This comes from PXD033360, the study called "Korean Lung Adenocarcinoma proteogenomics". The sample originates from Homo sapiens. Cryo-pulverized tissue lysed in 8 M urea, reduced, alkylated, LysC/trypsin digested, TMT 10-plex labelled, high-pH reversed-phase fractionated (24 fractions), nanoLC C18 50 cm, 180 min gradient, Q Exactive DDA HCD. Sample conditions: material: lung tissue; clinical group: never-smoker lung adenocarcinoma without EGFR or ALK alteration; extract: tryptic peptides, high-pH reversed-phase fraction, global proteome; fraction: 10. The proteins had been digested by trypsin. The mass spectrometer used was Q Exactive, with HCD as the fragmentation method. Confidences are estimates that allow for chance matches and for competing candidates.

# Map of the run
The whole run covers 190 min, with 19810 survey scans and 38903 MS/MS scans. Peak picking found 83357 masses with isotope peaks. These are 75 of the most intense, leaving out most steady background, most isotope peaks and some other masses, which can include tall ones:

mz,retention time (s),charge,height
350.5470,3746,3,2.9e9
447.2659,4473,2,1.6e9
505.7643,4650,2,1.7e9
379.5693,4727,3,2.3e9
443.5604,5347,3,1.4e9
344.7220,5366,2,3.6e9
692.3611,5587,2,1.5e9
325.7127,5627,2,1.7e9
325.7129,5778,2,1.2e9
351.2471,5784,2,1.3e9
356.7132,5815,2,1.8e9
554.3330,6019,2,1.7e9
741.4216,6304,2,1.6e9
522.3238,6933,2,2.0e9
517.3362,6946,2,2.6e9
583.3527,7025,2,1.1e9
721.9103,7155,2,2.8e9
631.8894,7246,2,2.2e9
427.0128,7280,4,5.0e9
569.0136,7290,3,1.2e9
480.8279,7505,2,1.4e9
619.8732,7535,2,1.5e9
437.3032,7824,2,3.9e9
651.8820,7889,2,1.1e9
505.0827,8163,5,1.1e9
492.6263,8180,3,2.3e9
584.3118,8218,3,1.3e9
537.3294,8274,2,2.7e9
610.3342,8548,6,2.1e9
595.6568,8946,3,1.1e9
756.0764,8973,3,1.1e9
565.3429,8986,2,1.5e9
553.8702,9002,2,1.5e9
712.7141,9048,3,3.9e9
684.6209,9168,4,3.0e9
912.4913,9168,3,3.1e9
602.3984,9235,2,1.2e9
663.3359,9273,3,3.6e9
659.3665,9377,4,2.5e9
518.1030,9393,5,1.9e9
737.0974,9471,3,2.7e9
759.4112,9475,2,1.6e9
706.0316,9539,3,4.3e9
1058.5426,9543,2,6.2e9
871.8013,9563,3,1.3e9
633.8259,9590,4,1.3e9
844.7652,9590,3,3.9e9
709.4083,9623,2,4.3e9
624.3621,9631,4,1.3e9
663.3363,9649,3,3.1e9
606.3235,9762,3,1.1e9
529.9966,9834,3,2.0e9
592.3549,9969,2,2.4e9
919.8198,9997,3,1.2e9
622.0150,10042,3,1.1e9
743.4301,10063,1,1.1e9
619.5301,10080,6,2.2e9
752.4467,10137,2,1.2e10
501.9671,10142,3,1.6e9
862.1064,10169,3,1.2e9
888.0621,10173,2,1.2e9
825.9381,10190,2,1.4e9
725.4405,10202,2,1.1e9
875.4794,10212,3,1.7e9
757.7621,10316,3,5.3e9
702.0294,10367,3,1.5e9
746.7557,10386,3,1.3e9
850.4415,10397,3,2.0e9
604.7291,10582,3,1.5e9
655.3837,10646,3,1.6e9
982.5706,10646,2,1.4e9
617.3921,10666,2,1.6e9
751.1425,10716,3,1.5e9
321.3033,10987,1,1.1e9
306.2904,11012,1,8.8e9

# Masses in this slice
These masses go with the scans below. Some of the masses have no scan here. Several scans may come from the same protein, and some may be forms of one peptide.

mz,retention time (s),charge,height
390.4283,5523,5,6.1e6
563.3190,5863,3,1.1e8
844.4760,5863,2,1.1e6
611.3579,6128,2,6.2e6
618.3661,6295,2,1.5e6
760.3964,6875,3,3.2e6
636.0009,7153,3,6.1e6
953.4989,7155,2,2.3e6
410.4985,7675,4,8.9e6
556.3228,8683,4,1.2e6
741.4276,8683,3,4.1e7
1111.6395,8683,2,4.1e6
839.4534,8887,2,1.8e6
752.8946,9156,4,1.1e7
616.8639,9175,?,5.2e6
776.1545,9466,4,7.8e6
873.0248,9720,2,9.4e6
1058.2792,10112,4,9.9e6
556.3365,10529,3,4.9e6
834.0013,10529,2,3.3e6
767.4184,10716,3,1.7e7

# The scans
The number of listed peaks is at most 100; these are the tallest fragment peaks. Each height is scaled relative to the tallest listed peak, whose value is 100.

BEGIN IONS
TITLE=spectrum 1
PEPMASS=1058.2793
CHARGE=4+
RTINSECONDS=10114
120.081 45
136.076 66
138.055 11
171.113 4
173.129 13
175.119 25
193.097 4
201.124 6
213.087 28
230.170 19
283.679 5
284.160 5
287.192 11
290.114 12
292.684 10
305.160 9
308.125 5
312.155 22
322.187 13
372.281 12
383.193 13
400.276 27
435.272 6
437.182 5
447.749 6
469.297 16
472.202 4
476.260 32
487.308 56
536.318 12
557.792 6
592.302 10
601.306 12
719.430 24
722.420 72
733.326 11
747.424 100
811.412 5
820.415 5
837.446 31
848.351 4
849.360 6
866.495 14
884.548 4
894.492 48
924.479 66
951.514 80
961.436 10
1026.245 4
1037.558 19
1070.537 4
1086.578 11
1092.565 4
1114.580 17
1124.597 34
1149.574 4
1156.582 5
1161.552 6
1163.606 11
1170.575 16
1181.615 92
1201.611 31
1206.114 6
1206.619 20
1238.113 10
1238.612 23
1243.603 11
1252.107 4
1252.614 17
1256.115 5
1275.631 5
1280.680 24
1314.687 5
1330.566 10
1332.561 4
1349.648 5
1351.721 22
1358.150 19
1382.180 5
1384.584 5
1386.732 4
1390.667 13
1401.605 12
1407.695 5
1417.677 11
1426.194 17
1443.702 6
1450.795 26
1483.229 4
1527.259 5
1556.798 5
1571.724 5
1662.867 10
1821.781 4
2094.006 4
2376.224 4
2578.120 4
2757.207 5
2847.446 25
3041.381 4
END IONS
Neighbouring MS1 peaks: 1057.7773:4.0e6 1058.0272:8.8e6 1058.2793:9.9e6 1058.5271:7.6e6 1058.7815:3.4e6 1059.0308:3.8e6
Peaks accounted for:
175.119: y(1) +R
322.187: y(2) +F
435.272: y(3) +I
536.318: y(4) +T
722.420: y(6) +SV
837.446: y(7) +D
924.479: y(8) +S
1037.558: y(9) +L
1124.597: y(10) +S
1181.615: y(11) +G
1280.680: y(12) +V
1351.721: y(13) +A
1450.795: y(14) +V
1662.867: y(16) +PD
1149.574: y(21)++
1206.114: y(22)++ +L
1161.552: y(32)+++
287.192: b(1) +[TMT6plex]-G
400.276: b(2) +I
487.308: b(3) +S
747.424: b(5) +PY
894.492: b(6) +F
951.514: b(7) +G
1114.580: b(8) +Y
1201.611: b(9) +S
1314.687: b(10) +I
1556.798: b(13) +AGN
305.160: y(2)-NH3
820.415: y(7)-NH3
1163.606: y(11)-H2O
469.297: b(3)-H2O
372.281: a(2)
719.430: a(5)
866.495: a(6)
1086.578: a(8)
171.113: internal-VA
173.129: internal-IS-CO
201.124: internal-IS
213.087: internal-PD
290.114: internal-GYS-H2O
308.125: internal-GYS
312.155: internal-PDV
383.193: internal-PDVA
120.081: immonium F
136.076: immonium Y
230.170: whole tag
1206.619: y(22)++ 13C
Interpretation: [TMT6plex]-GISPYFGYSIAGNM[Oxidation]DLDRNSYPDVAVGSLSDSVTIFR selected as M+1
Posterior probability: 0.90
Other possibilities: none found
Protein: Integrin alpha-6 (ITGA6, P23229)

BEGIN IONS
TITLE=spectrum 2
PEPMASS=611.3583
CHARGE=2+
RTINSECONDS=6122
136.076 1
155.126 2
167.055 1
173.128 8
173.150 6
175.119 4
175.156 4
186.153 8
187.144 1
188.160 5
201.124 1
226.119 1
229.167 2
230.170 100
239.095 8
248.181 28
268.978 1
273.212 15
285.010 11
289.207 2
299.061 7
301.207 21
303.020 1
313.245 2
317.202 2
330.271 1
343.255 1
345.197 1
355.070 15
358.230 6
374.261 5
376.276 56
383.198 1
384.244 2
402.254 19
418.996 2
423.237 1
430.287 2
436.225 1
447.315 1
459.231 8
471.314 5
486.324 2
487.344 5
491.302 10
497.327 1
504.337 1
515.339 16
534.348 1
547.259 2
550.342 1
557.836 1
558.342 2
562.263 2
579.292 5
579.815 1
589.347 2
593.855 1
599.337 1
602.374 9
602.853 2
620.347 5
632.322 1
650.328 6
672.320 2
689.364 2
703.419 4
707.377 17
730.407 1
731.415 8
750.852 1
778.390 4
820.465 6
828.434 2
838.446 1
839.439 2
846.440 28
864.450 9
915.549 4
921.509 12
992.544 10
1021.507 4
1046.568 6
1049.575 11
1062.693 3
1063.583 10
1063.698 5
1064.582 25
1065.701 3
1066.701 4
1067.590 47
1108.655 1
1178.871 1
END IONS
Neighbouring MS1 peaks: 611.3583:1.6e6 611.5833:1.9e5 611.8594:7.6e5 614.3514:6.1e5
Peaks accounted for:
376.276: y(1) +K[TMT6plex]
491.302: y(2) +D
620.347: y(3) +E
707.377: y(4) +S
820.465: y(5) +L
921.509: y(6) +T
301.207: b(1) +[TMT6plex]-A
402.254: b(2) +T
515.339: b(3) +L
602.374: b(4) +S
731.415: b(5) +E
846.440: b(6) +D
689.364: y(4)-H2O
384.244: b(2)-H2O
497.327: b(3)-H2O
828.434: b(6)-H2O
273.212: a(1)
374.261: a(2)
487.344: a(3)
703.419: a(5)
230.170: whole tag
Interpretation: [TMT6plex]-ATLSEDK[TMT6plex]
Posterior probability: 0.99
Other possibilities: none found
Protein: Complex I assembly factor ACAD9, mitochondrial (ACAD9, Q9H845)

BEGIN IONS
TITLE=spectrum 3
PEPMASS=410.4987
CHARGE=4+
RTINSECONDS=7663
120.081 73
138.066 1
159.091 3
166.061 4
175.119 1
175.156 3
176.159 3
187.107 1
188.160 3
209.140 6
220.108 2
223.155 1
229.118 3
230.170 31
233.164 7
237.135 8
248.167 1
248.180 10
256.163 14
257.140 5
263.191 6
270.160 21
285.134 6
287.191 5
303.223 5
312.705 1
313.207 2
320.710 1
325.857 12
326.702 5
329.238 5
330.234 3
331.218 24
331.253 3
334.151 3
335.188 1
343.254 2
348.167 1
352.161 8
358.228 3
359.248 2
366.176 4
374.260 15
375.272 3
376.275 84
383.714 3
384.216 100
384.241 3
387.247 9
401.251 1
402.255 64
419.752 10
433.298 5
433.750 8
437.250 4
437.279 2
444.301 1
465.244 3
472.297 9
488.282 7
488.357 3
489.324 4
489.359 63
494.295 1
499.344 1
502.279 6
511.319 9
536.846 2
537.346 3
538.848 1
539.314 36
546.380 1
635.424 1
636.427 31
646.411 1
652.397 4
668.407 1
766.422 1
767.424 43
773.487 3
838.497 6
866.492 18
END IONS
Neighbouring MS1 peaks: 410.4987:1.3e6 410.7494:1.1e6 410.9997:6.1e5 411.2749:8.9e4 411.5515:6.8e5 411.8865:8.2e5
Peaks accounted for:
376.275: y(1) +K[TMT6plex]
489.359: y(2) +L
636.427: y(3) +F
773.487: y(4) +H
387.247: y(4)++
494.295: y(6)++ +DV
331.218: b(1) +[TMT6plex]-T
402.255: b(2) +A
539.314: b(3) +H
270.160: b(3)++
652.397: b(4) +I
326.702: b(4)++
767.424: b(5) +D
384.216: b(5)++
866.492: b(6) +V
433.750: b(6)++
502.279: b(7)++ +H
335.188: b(7)+++
359.248: y(1)-NH3
384.241: b(2)-H2O
303.223: a(1)
374.260: a(2)
511.319: a(3)
838.497: a(6)
209.140: internal-VH-CO
229.118: internal-ID
237.135: internal-VH
257.140: internal-HF-CO
285.134: internal-HF
352.161: internal-DVH
366.176: internal-HID
465.244: internal-HIDV
120.081: immonium F
230.170: whole tag
Interpretation: [TMT6plex]-TAHIDVHFLK[TMT6plex]
Posterior probability: 0.99
Other possibilities: none found
Protein: Integrin alpha-6 (ITGA6, P23229)

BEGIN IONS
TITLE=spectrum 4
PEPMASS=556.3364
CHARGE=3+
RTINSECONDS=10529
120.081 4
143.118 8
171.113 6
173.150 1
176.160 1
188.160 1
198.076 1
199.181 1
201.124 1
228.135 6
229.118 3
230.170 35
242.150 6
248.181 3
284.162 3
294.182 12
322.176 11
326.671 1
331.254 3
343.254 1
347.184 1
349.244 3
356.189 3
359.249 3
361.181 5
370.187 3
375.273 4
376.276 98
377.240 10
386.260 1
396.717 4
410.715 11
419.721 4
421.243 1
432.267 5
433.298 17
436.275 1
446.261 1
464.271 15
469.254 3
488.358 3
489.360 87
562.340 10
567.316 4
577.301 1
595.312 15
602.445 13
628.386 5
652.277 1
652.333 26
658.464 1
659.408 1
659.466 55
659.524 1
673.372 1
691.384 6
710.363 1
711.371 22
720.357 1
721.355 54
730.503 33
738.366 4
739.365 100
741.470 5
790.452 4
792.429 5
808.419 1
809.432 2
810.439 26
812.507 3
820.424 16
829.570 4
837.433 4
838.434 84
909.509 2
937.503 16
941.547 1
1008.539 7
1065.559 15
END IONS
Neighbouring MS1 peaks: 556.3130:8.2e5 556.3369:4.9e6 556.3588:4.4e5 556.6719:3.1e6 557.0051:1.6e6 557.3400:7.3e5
Peaks accounted for:
376.276: y(1) +K[TMT6plex]
489.360: y(2) +L
602.445: y(3) +L
659.466: y(4) +G
730.503: y(5) +A
829.570: y(6) +V
377.240: b(1) +[TMT6plex]-F
464.271: b(2) +S
595.312: b(3) +M
652.333: b(4) +G
739.365: b(5) +S
838.434: b(6) +V
937.503: b(7) +V
1008.539: b(8) +A
1065.559: b(9) +G
359.249: y(1)-NH3
446.261: b(2)-H2O
577.301: b(3)-H2O
721.355: b(5)-H2O
820.424: b(6)-H2O
349.244: a(1)
436.275: a(2)
567.316: a(3)
711.371: a(5)
810.439: a(6)
909.509: a(7)
143.118: internal-VA-CO
171.113: internal-VA
228.135: internal-VAG
242.150: internal-AGL
120.081: immonium F
230.170: whole tag
Interpretation: [TMT6plex]-FSMGSVVAGLLK[TMT6plex]
Posterior probability: 0.99
Other possibilities: none found
Protein: Complex I assembly factor ACAD9, mitochondrial (ACAD9, Q9H845)

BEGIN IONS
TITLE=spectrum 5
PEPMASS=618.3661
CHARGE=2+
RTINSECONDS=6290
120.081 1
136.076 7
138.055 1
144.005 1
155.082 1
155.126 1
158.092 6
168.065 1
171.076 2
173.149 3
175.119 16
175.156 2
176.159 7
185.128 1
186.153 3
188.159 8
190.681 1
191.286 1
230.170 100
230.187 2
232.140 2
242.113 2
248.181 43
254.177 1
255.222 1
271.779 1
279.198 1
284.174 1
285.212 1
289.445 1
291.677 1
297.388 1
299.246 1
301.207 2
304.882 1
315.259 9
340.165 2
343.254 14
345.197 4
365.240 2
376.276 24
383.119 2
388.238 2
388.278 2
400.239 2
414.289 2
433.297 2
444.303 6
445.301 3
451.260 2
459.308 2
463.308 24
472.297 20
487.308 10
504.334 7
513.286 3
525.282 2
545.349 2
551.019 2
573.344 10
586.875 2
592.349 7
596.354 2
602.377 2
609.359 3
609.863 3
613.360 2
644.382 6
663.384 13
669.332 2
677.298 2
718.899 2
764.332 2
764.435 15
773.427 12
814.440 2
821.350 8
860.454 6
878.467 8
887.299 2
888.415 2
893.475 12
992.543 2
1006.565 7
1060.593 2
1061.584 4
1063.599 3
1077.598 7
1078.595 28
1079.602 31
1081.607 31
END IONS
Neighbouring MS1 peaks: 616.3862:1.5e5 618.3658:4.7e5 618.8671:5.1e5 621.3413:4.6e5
Peaks accounted for:
376.276: y(1) +K[TMT6plex]
463.308: y(2) +S
592.349: y(3) +E
663.384: y(4) +A
764.435: y(5) +T
893.475: y(6) +E
343.254: b(1) +[TMT6plex]-L
472.297: b(2) +E
573.344: b(3) +T
644.382: b(4) +A
773.427: b(5) +E
860.454: b(6) +S
445.301: y(2)-H2O
315.259: a(1)
444.303: a(2)
545.349: a(3)
609.359: precursor-H2O++
230.170: whole tag
609.863: precursor-H2O++ 13C
Interpretation: [TMT6plex]-LETAESK[TMT6plex]
Posterior probability: 0.99
Other possibilities: none found
Protein: Serine/arginine repetitive matrix protein 2 (SRRM2, Q9UQ35)

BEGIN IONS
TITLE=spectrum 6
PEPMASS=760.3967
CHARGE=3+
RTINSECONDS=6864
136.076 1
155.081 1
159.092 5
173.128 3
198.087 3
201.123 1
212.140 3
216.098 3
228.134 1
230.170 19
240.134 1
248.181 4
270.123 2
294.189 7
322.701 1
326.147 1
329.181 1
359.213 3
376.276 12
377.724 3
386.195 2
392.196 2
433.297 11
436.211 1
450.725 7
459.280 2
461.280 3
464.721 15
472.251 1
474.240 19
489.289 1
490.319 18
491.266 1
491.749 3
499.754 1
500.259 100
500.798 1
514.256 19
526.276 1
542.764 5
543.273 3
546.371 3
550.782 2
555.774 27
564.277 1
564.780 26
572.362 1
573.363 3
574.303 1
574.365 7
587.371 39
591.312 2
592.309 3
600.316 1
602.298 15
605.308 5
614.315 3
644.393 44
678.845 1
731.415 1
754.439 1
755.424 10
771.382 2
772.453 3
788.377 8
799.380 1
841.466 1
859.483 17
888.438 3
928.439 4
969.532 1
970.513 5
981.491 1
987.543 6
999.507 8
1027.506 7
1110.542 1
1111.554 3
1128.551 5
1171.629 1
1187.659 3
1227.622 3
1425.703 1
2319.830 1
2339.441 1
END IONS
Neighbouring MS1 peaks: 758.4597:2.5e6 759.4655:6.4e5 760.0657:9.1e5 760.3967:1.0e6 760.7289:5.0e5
Peaks accounted for:
376.276: y(1) +K[TMT6plex]
433.297: y(2) +G
490.319: y(3) +G
587.371: y(4) +P
294.189: y(4)++
644.393: y(5) +G
322.701: y(5)++
772.453: y(6) +Q
859.483: y(7) +S
987.543: y(8) +Q
1187.659: y(10) +TV
359.213: b(1) +[TMT6plex]-E
474.240: b(2) +D
602.298: b(3) +Q
788.377: b(4) +W
755.424: y(6)-NH3
841.466: y(7)-H2O
969.532: y(8)-H2O
970.513: y(8)-NH3
928.439: b(6)-CH4SO
1027.506: b(7)-CH4SO
1128.551: b(8)-CH4SO
1227.622: b(9)-CH4SO
574.303: a(3)
155.081: internal-GP
173.128: internal-VT-CO
198.087: internal-QS-H2O
201.123: internal-VT
216.098: internal-QS
228.134: internal-VQ
329.181: internal-TVQ
159.092: immonium W
230.170: whole tag
Interpretation: [TMT6plex]-EDQWM[Oxidation]GVTVQSQGPGGK[TMT6plex] selected as M+1
Posterior probability: 0.90
Other possibilities: none found
Protein: Integrin alpha-6 (ITGA6, P23229)

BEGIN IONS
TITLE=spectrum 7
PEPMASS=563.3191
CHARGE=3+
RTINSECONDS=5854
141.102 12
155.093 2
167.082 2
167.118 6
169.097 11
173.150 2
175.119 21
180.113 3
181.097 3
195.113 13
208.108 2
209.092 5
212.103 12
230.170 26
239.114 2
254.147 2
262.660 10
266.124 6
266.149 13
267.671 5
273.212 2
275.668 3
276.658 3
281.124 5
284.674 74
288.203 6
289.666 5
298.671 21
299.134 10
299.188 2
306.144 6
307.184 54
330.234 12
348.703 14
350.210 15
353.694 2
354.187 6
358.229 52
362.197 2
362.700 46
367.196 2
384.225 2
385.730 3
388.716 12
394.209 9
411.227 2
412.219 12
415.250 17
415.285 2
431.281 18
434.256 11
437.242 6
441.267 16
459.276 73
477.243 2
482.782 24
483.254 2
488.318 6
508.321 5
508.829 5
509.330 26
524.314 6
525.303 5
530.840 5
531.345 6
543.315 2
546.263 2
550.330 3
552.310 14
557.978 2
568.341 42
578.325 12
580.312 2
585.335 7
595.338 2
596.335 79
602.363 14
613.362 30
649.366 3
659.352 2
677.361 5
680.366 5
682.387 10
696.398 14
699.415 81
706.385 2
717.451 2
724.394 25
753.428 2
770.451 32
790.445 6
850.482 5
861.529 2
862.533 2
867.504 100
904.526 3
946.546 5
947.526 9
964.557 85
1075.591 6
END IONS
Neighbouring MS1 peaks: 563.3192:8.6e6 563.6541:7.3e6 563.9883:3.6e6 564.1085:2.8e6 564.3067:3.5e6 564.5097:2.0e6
Peaks accounted for:
175.119: y(1) +R
288.203: y(2) +I
488.318: y(4) +SL
602.363: y(5) +N
699.415: y(6) +P
350.210: y(6)++
770.451: y(7) +A
385.730: y(7)++
867.504: y(8) +P
434.256: y(8)++
964.557: y(9) +P
482.782: y(9)++
358.229: b(1) +[TMT6plex]-Q
459.276: b(2) +T
596.335: b(3) +H
298.671: b(3)++
724.394: b(4) +Q
362.700: b(4)++
411.227: b(5)++ +P
585.335: y(5)-NH3
682.387: y(6)-NH3
753.428: y(7)-NH3
850.482: y(8)-NH3
946.546: y(9)-H2O
947.526: y(9)-NH3
1075.591: y(10)-NH3
441.267: b(2)-H2O
578.325: b(3)-H2O
289.666: b(3)-H2O++
706.385: b(4)-H2O
353.694: b(4)-H2O++
354.187: b(4)-NH3++
330.234: a(1)
431.281: a(2)
568.341: a(3)
696.398: a(4)
141.102: internal-PA-CO
167.118: internal-PP-CO
169.097: internal-PA
195.113: internal-PP
212.103: internal-PN
239.114: internal-TH
266.124: internal-HQ
266.149: internal-PPA
281.124: internal-PNS-H2O
299.134: internal-PNS
394.209: internal-QPPA
412.219: internal-PNSL
477.243: internal-PPAPN
525.303: internal-PNSLI
580.312: internal-PAPNSL
230.170: whole tag
Interpretation: [TMT6plex]-QTHQPPAPNSLIR
Posterior probability: 0.99
Other possibilities: none found
Protein: Complement C1q subcomponent subunit C (C1QC, P02747)

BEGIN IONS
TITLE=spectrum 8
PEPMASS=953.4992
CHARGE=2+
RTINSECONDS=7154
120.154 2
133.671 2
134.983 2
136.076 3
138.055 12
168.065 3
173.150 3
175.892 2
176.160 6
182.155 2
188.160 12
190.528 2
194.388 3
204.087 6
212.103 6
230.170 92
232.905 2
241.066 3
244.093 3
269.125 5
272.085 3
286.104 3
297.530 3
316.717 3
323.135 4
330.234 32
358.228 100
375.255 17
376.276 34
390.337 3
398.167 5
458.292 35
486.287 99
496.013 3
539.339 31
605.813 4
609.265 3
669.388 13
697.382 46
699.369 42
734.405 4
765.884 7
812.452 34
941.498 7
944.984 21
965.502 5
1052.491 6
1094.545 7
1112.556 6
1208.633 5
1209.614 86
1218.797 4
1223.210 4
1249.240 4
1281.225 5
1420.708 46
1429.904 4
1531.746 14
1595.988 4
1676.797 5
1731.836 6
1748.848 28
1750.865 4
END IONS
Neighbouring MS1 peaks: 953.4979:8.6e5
Peaks accounted for:
376.276: y(1) +K[TMT6plex]
539.339: y(2) +Y
699.369: y(3) +C[Carbamidomethyl]
812.452: y(4) +L
941.498: y(5) +E
1112.556: y(7) +GN
1209.614: y(8) +P
1420.708: y(10) +PN
358.228: b(1) +[TMT6plex]-Q
486.287: b(2) +Q
697.382: b(4) +PN
965.502: b(7) +PGN
1094.545: b(8) +E
1531.746: y(11)-NH3
765.884: y(11)-H2O++
330.234: a(1)
458.292: a(2)
669.388: a(4)
944.984: precursor-NH3++
212.103: internal-PN
244.093: internal-NE
269.125: internal-NPG
398.167: internal-PGNE
609.265: internal-PNPGNE
136.076: immonium Y
230.170: whole tag
Interpretation: [TMT6plex]-QQPNPGNELC[Carbamidomethyl]YK[TMT6plex]
Posterior probability: 0.99
Other possibilities: none found
Protein: Tubulin--tyrosine ligase-like protein 12 (TTLL12, Q14166)

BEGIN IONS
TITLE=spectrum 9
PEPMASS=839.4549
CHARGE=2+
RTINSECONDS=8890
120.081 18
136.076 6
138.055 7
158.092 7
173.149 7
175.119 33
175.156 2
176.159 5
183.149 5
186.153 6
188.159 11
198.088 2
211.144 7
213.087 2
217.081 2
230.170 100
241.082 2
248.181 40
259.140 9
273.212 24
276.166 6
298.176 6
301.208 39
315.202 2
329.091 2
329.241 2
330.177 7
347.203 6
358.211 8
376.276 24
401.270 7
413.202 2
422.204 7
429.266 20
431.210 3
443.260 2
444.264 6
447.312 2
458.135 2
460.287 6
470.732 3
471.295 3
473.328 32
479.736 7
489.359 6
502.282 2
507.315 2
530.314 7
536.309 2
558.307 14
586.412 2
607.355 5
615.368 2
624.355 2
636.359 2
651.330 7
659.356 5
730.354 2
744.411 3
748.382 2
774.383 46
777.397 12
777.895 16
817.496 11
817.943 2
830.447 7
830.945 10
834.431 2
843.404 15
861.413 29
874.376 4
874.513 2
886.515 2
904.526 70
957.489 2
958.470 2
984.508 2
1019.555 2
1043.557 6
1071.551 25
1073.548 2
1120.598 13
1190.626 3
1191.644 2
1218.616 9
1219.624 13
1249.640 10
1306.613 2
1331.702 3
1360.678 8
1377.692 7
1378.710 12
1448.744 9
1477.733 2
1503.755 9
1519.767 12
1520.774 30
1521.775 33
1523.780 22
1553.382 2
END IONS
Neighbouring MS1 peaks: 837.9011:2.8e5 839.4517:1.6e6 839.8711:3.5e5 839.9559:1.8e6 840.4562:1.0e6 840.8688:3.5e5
Peaks accounted for:
175.119: y(1) +R
276.166: y(2) +T
347.203: y(3) +A
460.287: y(4) +L
607.355: y(5) +F
817.496: y(7) +PL
904.526: y(8) +S
1019.555: y(9) +D
1120.598: y(10) +T
1249.640: y(11) +E
1377.692: y(12) +Q
301.208: b(1) +[TMT6plex]-A
429.266: b(2) +Q
558.307: b(3) +E
659.356: b(4) +T
774.383: b(5) +D
861.413: b(6) +S
958.470: b(7) +P
1071.551: b(8) +L
1218.616: b(9) +F
1331.702: b(10) +L
158.092: y(1)-NH3
259.140: y(2)-NH3
330.177: y(3)-NH3
443.260: y(4)-NH3
886.515: y(8)-H2O
1360.678: y(12)-NH3
843.404: b(6)-H2O
273.212: a(1)
401.270: a(2)
530.314: a(3)
1043.557: a(8)
1190.626: a(9)
830.447: precursor-H2O++
830.945: precursor-NH3++
183.149: internal-PL-CO
211.144: internal-PL
217.081: internal-TD
298.176: internal-SPL
358.211: internal-PLF
413.202: internal-DSPL
471.295: internal-PLFL
120.081: immonium F
230.170: whole tag
1219.624: b(9) 13C
Interpretation: [TMT6plex]-AQETDSPLFLATR
Posterior probability: 0.99
Other possibilities: none found
Protein: Exportin-4 (XPO4, Q9C0E2)

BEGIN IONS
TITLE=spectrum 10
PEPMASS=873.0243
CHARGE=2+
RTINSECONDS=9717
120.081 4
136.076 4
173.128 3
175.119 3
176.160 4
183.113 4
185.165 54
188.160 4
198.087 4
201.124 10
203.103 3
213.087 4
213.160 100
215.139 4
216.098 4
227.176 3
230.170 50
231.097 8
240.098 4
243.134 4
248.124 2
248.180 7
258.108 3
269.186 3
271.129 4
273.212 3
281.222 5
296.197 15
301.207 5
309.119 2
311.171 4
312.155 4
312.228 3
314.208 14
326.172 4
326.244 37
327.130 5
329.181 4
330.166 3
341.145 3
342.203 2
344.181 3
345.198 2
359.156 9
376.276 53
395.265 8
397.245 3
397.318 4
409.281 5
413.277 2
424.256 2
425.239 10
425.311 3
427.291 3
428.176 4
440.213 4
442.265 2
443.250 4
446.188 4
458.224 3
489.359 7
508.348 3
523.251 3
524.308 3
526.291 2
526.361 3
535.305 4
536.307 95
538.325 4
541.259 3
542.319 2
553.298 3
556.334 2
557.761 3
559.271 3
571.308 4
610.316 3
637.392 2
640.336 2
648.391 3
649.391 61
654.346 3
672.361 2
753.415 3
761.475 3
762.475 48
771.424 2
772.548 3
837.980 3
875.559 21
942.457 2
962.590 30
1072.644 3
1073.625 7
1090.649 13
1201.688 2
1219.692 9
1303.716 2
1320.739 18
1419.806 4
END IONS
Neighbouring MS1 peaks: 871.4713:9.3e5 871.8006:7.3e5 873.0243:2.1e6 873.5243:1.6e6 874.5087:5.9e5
Peaks accounted for:
376.276: y(1) +K[TMT6plex]
536.307: y(2) +C[Carbamidomethyl]
649.391: y(3) +I
762.475: y(4) +L
875.559: y(5) +L
962.590: y(6) +S
1090.649: y(7) +Q
1219.692: y(8) +E
1320.739: y(9) +T
1419.806: y(10) +V
213.160: b(2) +LV
326.244: b(3) +L
425.311: b(4) +V
526.361: b(5) +T
1072.644: y(7)-H2O
1073.625: y(7)-NH3
1201.688: y(8)-H2O
1303.716: y(9)-NH3
508.348: b(5)-H2O
637.392: b(6)-H2O
185.165: a(2)
397.318: a(4)
173.128: internal-VT-CO
183.113: internal-VT-H2O
198.087: internal-QS-H2O
201.124: internal-VT
203.103: internal-TE-CO
213.087: internal-TE-H2O
216.098: internal-QS
227.176: internal-LL
231.097: internal-TE
240.098: internal-EQ-H2O
258.108: internal-EQ
296.197: internal-LVT-H2O
311.171: internal-QSL-H2O
312.155: internal-VTE-H2O
312.228: internal-VLV
314.208: internal-LVT
329.181: internal-QSL
330.166: internal-VTE
341.145: internal-TEQ-H2O
359.156: internal-TEQ
413.277: internal-VLVT
427.291: internal-SLLI
442.265: internal-QSLL
443.250: internal-LVTE
446.188: internal-TEQS
458.224: internal-VTEQ
230.170: whole tag
Interpretation: LVLVTEQSLLIC[Carbamidomethyl]K[TMT6plex]
Posterior probability: 0.99
Other possibilities: none found
Protein: Tumor protein p63-regulated gene 1-like protein (TPRG1L, Q5T0D9)

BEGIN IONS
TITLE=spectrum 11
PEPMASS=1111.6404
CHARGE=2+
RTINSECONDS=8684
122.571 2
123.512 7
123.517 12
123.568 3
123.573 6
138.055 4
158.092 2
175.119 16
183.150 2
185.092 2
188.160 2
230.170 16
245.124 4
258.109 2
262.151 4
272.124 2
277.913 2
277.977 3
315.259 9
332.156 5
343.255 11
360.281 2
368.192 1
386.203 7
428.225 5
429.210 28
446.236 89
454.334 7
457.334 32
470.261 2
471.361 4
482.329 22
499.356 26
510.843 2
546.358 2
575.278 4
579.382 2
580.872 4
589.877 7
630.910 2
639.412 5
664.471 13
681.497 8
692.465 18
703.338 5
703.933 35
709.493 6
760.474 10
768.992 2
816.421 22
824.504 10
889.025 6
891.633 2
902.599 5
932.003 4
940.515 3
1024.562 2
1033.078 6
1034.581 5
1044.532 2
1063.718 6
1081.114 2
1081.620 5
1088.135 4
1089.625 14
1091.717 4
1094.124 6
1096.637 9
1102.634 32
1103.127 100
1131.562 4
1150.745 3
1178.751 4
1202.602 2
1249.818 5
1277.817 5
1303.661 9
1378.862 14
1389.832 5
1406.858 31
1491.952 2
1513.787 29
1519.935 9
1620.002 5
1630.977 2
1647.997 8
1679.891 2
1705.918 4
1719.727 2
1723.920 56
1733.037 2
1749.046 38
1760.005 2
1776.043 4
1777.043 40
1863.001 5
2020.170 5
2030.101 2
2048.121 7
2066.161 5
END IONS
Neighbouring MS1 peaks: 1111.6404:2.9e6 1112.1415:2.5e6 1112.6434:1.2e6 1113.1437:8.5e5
Peaks accounted for:
175.119: y(1) +R
262.151: y(2) +S
446.236: y(4) +PS
575.278: y(5) +E
703.338: y(6) +Q
816.421: y(7) +I
1044.532: y(9) +VE
1131.562: y(10) +S
1202.602: y(11) +A
1303.661: y(12) +T
1513.787: y(14) +PI
1723.920: y(16) +PI
940.515: y(17)++ +R
343.255: b(1) +[TMT6plex]-L
499.356: b(2) +R
709.493: b(4) +PI
1091.717: b(8)
1178.751: b(9) +S
589.877: b(9)++
1277.817: b(10) +V
639.412: b(10)++
1406.858: b(11) +E
703.933: b(11)++
1519.935: b(12) +I
760.474: b(12)++
1647.997: b(13) +Q
824.504: b(13)++
1777.043: b(14) +E
889.025: b(14)++
158.092: y(1)-NH3
245.124: y(2)-NH3
332.156: y(3)-NH3
428.225: y(4)-H2O
429.210: y(4)-NH3
1705.918: y(16)-H2O
1863.001: y(17)-NH3
932.003: y(17)-NH3++
482.329: b(2)-NH3
579.382: b(3)-NH3
692.465: b(4)-NH3
902.599: b(6)-NH3
580.872: b(9)-H2O++
1389.832: b(11)-NH3
1630.977: b(13)-NH3
1760.005: b(14)-NH3
315.259: a(1)
471.361: a(2)
681.497: a(4)
1063.718: a(8)
1150.745: a(9)
1249.818: a(10)
1378.862: a(11)
1491.952: a(12)
1620.002: a(13)
1749.046: a(14)
1102.634: precursor-H2O++
1103.127: precursor-NH3++
185.092: internal-PS
258.109: internal-QE
272.124: internal-PSS
470.261: internal-VEIQ
230.170: whole tag
Interpretation: [TMT6plex]-LRPIPITASVEIQEPSSR
Posterior probability: 0.99
Other possibilities: none found
Protein: Integrin alpha-6 (ITGA6, P23229)

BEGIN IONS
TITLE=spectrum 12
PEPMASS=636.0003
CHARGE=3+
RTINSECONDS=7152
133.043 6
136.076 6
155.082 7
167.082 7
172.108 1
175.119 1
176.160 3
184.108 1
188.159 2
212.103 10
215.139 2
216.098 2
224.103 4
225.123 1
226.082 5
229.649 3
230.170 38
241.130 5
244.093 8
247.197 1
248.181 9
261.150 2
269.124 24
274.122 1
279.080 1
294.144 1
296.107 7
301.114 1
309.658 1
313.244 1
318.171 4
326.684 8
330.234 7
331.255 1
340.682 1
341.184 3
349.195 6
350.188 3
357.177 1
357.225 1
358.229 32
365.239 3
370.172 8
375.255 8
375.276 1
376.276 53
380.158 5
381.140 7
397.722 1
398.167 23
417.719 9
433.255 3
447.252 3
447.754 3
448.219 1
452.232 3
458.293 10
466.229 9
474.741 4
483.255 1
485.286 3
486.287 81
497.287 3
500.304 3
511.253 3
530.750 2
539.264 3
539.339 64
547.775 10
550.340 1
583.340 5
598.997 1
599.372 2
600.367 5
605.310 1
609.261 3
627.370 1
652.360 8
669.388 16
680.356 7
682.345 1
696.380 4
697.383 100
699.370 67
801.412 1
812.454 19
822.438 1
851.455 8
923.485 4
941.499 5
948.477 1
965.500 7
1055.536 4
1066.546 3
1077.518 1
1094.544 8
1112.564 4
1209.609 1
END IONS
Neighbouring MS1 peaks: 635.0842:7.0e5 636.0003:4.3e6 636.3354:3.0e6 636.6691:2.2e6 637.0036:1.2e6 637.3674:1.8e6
The same neutral mass as scan 8, in a different charge state and at about the same time. Shared peaks include scan 8's b(8), y(1), y(2), y(3), y(4), y(5), y(7) and y(8).
Peaks accounted for:
376.276: y(1) +K[TMT6plex]
539.339: y(2) +Y
699.370: y(3) +C[Carbamidomethyl]
350.188: y(3)++
812.454: y(4) +L
941.499: y(5) +E
1055.536: y(6) +N
1112.564: y(7) +G
1209.609: y(8) +P
605.310: y(8)++
358.229: b(1) +[TMT6plex]-Q
486.287: b(2) +Q
583.340: b(3) +P
697.383: b(4) +N
851.455: b(6) +PG
965.500: b(7) +N
1094.544: b(8) +E
682.345: y(3)-NH3
923.485: y(5)-H2O
547.775: y(7)-H2O++
680.356: b(4)-NH3
948.477: b(7)-NH3
1077.518: b(8)-NH3
330.234: a(1)
458.293: a(2)
669.388: a(4)
1066.546: a(8)
155.082: internal-PG
184.108: internal-PN-CO
212.103: internal-PN
216.098: internal-NE-CO
226.082: internal-NE-H2O
244.093: internal-NE
269.124: internal-NPG
274.122: internal-LC[Carbamidomethyl]
301.114: internal-GNE
357.177: internal-NEL
398.167: internal-PGNE
511.253: internal-PGNEL
609.261: internal-PNPGNE
133.043: immonium C(cam)
136.076: immonium Y
230.170: whole tag
Interpretation: [TMT6plex]-QQPNPGNELC[Carbamidomethyl]YK[TMT6plex]
Posterior probability: 0.99
Other possibilities: none found
Protein: Tubulin--tyrosine ligase-like protein 12 (TTLL12, Q14166)

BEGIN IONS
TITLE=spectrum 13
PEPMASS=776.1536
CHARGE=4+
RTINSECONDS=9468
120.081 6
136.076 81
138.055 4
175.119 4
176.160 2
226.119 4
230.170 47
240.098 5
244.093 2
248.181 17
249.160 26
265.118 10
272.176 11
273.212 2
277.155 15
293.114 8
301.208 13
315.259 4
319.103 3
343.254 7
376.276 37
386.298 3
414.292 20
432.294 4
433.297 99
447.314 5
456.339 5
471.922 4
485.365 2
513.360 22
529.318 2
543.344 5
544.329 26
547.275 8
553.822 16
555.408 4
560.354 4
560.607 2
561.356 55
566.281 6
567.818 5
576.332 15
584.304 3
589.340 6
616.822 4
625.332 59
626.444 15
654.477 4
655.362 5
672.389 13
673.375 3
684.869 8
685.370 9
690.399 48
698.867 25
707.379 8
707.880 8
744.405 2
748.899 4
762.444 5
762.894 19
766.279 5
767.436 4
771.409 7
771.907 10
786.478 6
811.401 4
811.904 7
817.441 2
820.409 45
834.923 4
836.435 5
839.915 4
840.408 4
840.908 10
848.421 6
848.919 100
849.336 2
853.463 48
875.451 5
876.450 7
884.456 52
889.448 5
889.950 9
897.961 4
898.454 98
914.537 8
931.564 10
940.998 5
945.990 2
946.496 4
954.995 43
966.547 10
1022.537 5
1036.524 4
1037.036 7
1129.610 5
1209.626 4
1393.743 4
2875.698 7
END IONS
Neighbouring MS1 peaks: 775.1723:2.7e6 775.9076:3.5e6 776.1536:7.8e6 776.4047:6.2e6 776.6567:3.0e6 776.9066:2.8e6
Peaks accounted for:
376.276: y(1) +K[TMT6plex]
433.297: y(2) +G
561.356: y(3) +Q
690.399: y(4) +E
853.463: y(5) +Y
966.547: y(6) +L
1129.610: y(7) +Y
301.208: b(1) +[TMT6plex]-A
414.292: b(2) +L
513.360: b(3) +V
626.444: b(4) +L
786.478: b(5) +C[Carbamidomethyl]
914.537: b(6) +Q
543.344: y(3)-H2O
544.329: y(3)-NH3
672.389: y(4)-H2O
673.375: y(4)-NH3
836.435: y(5)-NH3
748.899: y(11)-NH3++
273.212: a(1)
386.298: a(2)
485.365: a(3)
120.081: immonium F
136.076: immonium Y
230.170: whole tag
Interpretation: [TMT6plex]-ALVLC[Carbamidomethyl]QM[Oxidation]HDFQDGVLYLYEQGK[TMT6plex]
Posterior probability: 0.99
Other possibilities: none found
Protein: Vacuolar protein sorting-associated protein 11 homolog (VPS11, Q9H270)

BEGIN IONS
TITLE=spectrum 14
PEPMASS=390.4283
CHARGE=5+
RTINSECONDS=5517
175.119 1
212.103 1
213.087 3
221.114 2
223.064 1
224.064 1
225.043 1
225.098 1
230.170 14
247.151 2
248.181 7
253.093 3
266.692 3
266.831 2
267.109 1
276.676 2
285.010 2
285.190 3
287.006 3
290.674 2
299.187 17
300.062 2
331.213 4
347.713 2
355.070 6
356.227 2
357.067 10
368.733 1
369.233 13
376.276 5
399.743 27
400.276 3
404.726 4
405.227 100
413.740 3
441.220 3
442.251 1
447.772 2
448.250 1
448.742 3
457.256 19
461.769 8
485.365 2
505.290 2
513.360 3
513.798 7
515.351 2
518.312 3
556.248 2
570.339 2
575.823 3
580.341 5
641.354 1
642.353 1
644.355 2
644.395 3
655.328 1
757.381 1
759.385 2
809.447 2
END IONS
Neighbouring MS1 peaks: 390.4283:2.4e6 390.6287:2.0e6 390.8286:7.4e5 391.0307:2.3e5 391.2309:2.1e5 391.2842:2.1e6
Peaks accounted for:
376.276: y(1) +K[TMT6plex]
266.692: y(2)++ +R
331.213: y(3)++ +E
399.743: y(4)++ +H
266.831: y(4)+++
457.256: y(5)++ +D
513.798: y(6)++ +L
570.339: y(7)++ +I
299.187: b(3)++ +[TMT6plex]-RPN
347.713: b(4)++ +P
809.447: b(5) +D
405.227: b(5)++
461.769: b(6)++ +I
518.312: b(7)++ +L
575.823: b(8)++ +D
644.355: b(9)++ +H
515.351: y(2)-NH3
644.395: y(3)-NH3
448.250: y(5)-H2O++
448.742: y(5)-NH3++
505.290: y(6)-NH3++
580.341: b(3)-NH3
290.674: b(3)-NH3++
212.103: internal-PN
213.087: internal-PD
225.098: internal-DH-CO
253.093: internal-DH
267.109: internal-HE
230.170: whole tag
Interpretation: [TMT6plex]-RPNPDILDHERK[TMT6plex]
Posterior probability: 0.99
Other possibilities: none found
Protein: Serine/arginine repetitive matrix protein 2 (SRRM2, Q9UQ35)

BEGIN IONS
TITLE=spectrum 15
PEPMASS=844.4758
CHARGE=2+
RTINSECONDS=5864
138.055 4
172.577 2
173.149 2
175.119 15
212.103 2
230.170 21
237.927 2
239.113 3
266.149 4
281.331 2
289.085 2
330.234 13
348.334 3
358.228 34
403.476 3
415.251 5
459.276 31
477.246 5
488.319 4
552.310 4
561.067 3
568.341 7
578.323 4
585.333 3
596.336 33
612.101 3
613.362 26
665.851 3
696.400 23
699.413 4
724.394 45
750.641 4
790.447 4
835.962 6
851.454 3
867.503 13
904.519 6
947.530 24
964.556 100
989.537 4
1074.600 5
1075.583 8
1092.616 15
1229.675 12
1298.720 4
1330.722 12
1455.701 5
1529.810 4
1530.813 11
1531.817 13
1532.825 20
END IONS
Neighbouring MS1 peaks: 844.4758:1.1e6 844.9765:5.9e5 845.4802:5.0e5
The same neutral mass as scan 7, at another charge and at about the same time. Recurring here: scan 7's b(2), b(3), b(4), y(1), y(4), y(6), y(8) and y(9).
Peaks accounted for:
175.119: y(1) +R
488.319: y(4) +SLI
699.413: y(6) +PN
867.503: y(8) +PA
964.556: y(9) +P
1092.616: y(10) +Q
1229.675: y(11) +H
1330.722: y(12) +T
358.228: b(1) +[TMT6plex]-Q
459.276: b(2) +T
596.336: b(3) +H
724.394: b(4) +Q
989.537: b(7) +PPA
585.333: y(5)-NH3
947.530: y(9)-NH3
1074.600: y(10)-H2O
1075.583: y(10)-NH3
578.323: b(3)-H2O
330.234: a(1)
568.341: a(3)
696.400: a(4)
835.962: precursor-NH3++
212.103: internal-PN
239.113: internal-TH
266.149: internal-PPA
477.246: internal-PPAPN
230.170: whole tag
Interpretation: [TMT6plex]-QTHQPPAPNSLIR
Posterior probability: 0.99
Other possibilities: none found
Protein: Complement C1q subcomponent subunit C (C1QC, P02747)

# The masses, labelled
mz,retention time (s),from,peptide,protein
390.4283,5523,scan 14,[TMT6plex]-RPNPDILDHERK[TMT6plex],SRRM2
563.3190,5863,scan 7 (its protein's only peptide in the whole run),[TMT6plex]-QTHQPPAPNSLIR,C1QC (rests on one peptide)
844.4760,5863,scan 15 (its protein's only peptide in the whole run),[TMT6plex]-QTHQPPAPNSLIR,C1QC (rests on one peptide)
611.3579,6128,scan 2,[TMT6plex]-ATLSEDK[TMT6plex],ACAD9
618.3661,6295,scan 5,[TMT6plex]-LETAESK[TMT6plex],SRRM2
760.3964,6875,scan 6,[TMT6plex]-EDQWM[Oxidation]GVTVQSQGPGGK[TMT6plex] selected as M+1,ITGA6
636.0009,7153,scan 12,[TMT6plex]-QQPNPGNELC[Carbamidomethyl]YK[TMT6plex],TTLL12
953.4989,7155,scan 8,[TMT6plex]-QQPNPGNELC[Carbamidomethyl]YK[TMT6plex],TTLL12
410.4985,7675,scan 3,[TMT6plex]-TAHIDVHFLK[TMT6plex],ITGA6
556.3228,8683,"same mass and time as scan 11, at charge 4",[TMT6plex]-LRPIPITASVEIQEPSSR,ITGA6
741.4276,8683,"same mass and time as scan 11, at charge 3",[TMT6plex]-LRPIPITASVEIQEPSSR,ITGA6
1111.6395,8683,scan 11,[TMT6plex]-LRPIPITASVEIQEPSSR,ITGA6
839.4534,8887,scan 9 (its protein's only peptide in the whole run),[TMT6plex]-AQETDSPLFLATR,XPO4 (rests on one peptide)
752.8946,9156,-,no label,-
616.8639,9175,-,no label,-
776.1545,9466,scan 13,[TMT6plex]-ALVLC[Carbamidomethyl]QM[Oxidation]HDFQDGVLYLYEQGK[TMT6plex],VPS11
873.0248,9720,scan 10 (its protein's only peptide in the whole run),LVLVTEQSLLIC[Carbamidomethyl]K[TMT6plex],TPRG1L (rests on one peptide)
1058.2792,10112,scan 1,[TMT6plex]-GISPYFGYSIAGNM[Oxidation]DLDRNSYPDVAVGSLSDSVTIFR selected as M+1,ITGA6
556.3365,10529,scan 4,[TMT6plex]-FSMGSVVAGLLK[TMT6plex],ACAD9
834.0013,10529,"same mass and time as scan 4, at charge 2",[TMT6plex]-FSMGSVVAGLLK[TMT6plex],ACAD9
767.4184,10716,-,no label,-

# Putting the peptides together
- Scans 1, 3, 6 and 11: 4 peptides of Integrin alpha-6 (ITGA6, P23229). These scans cover residues 111-127, 466-502, 616-633 and 653-662 of its 1130 residues.
- Scans 2 and 4: 2 peptides of Complex I assembly factor ACAD9, mitochondrial (ACAD9, Q9H845). These scans cover residues 196-202 and 305-316 of its 621 residues.
- Scans 5 and 14: 2 peptides of Serine/arginine repetitive matrix protein 2 (SRRM2, Q9UQ35). These scans cover residues 52-63 and 1159-1165 of its 2752 residues.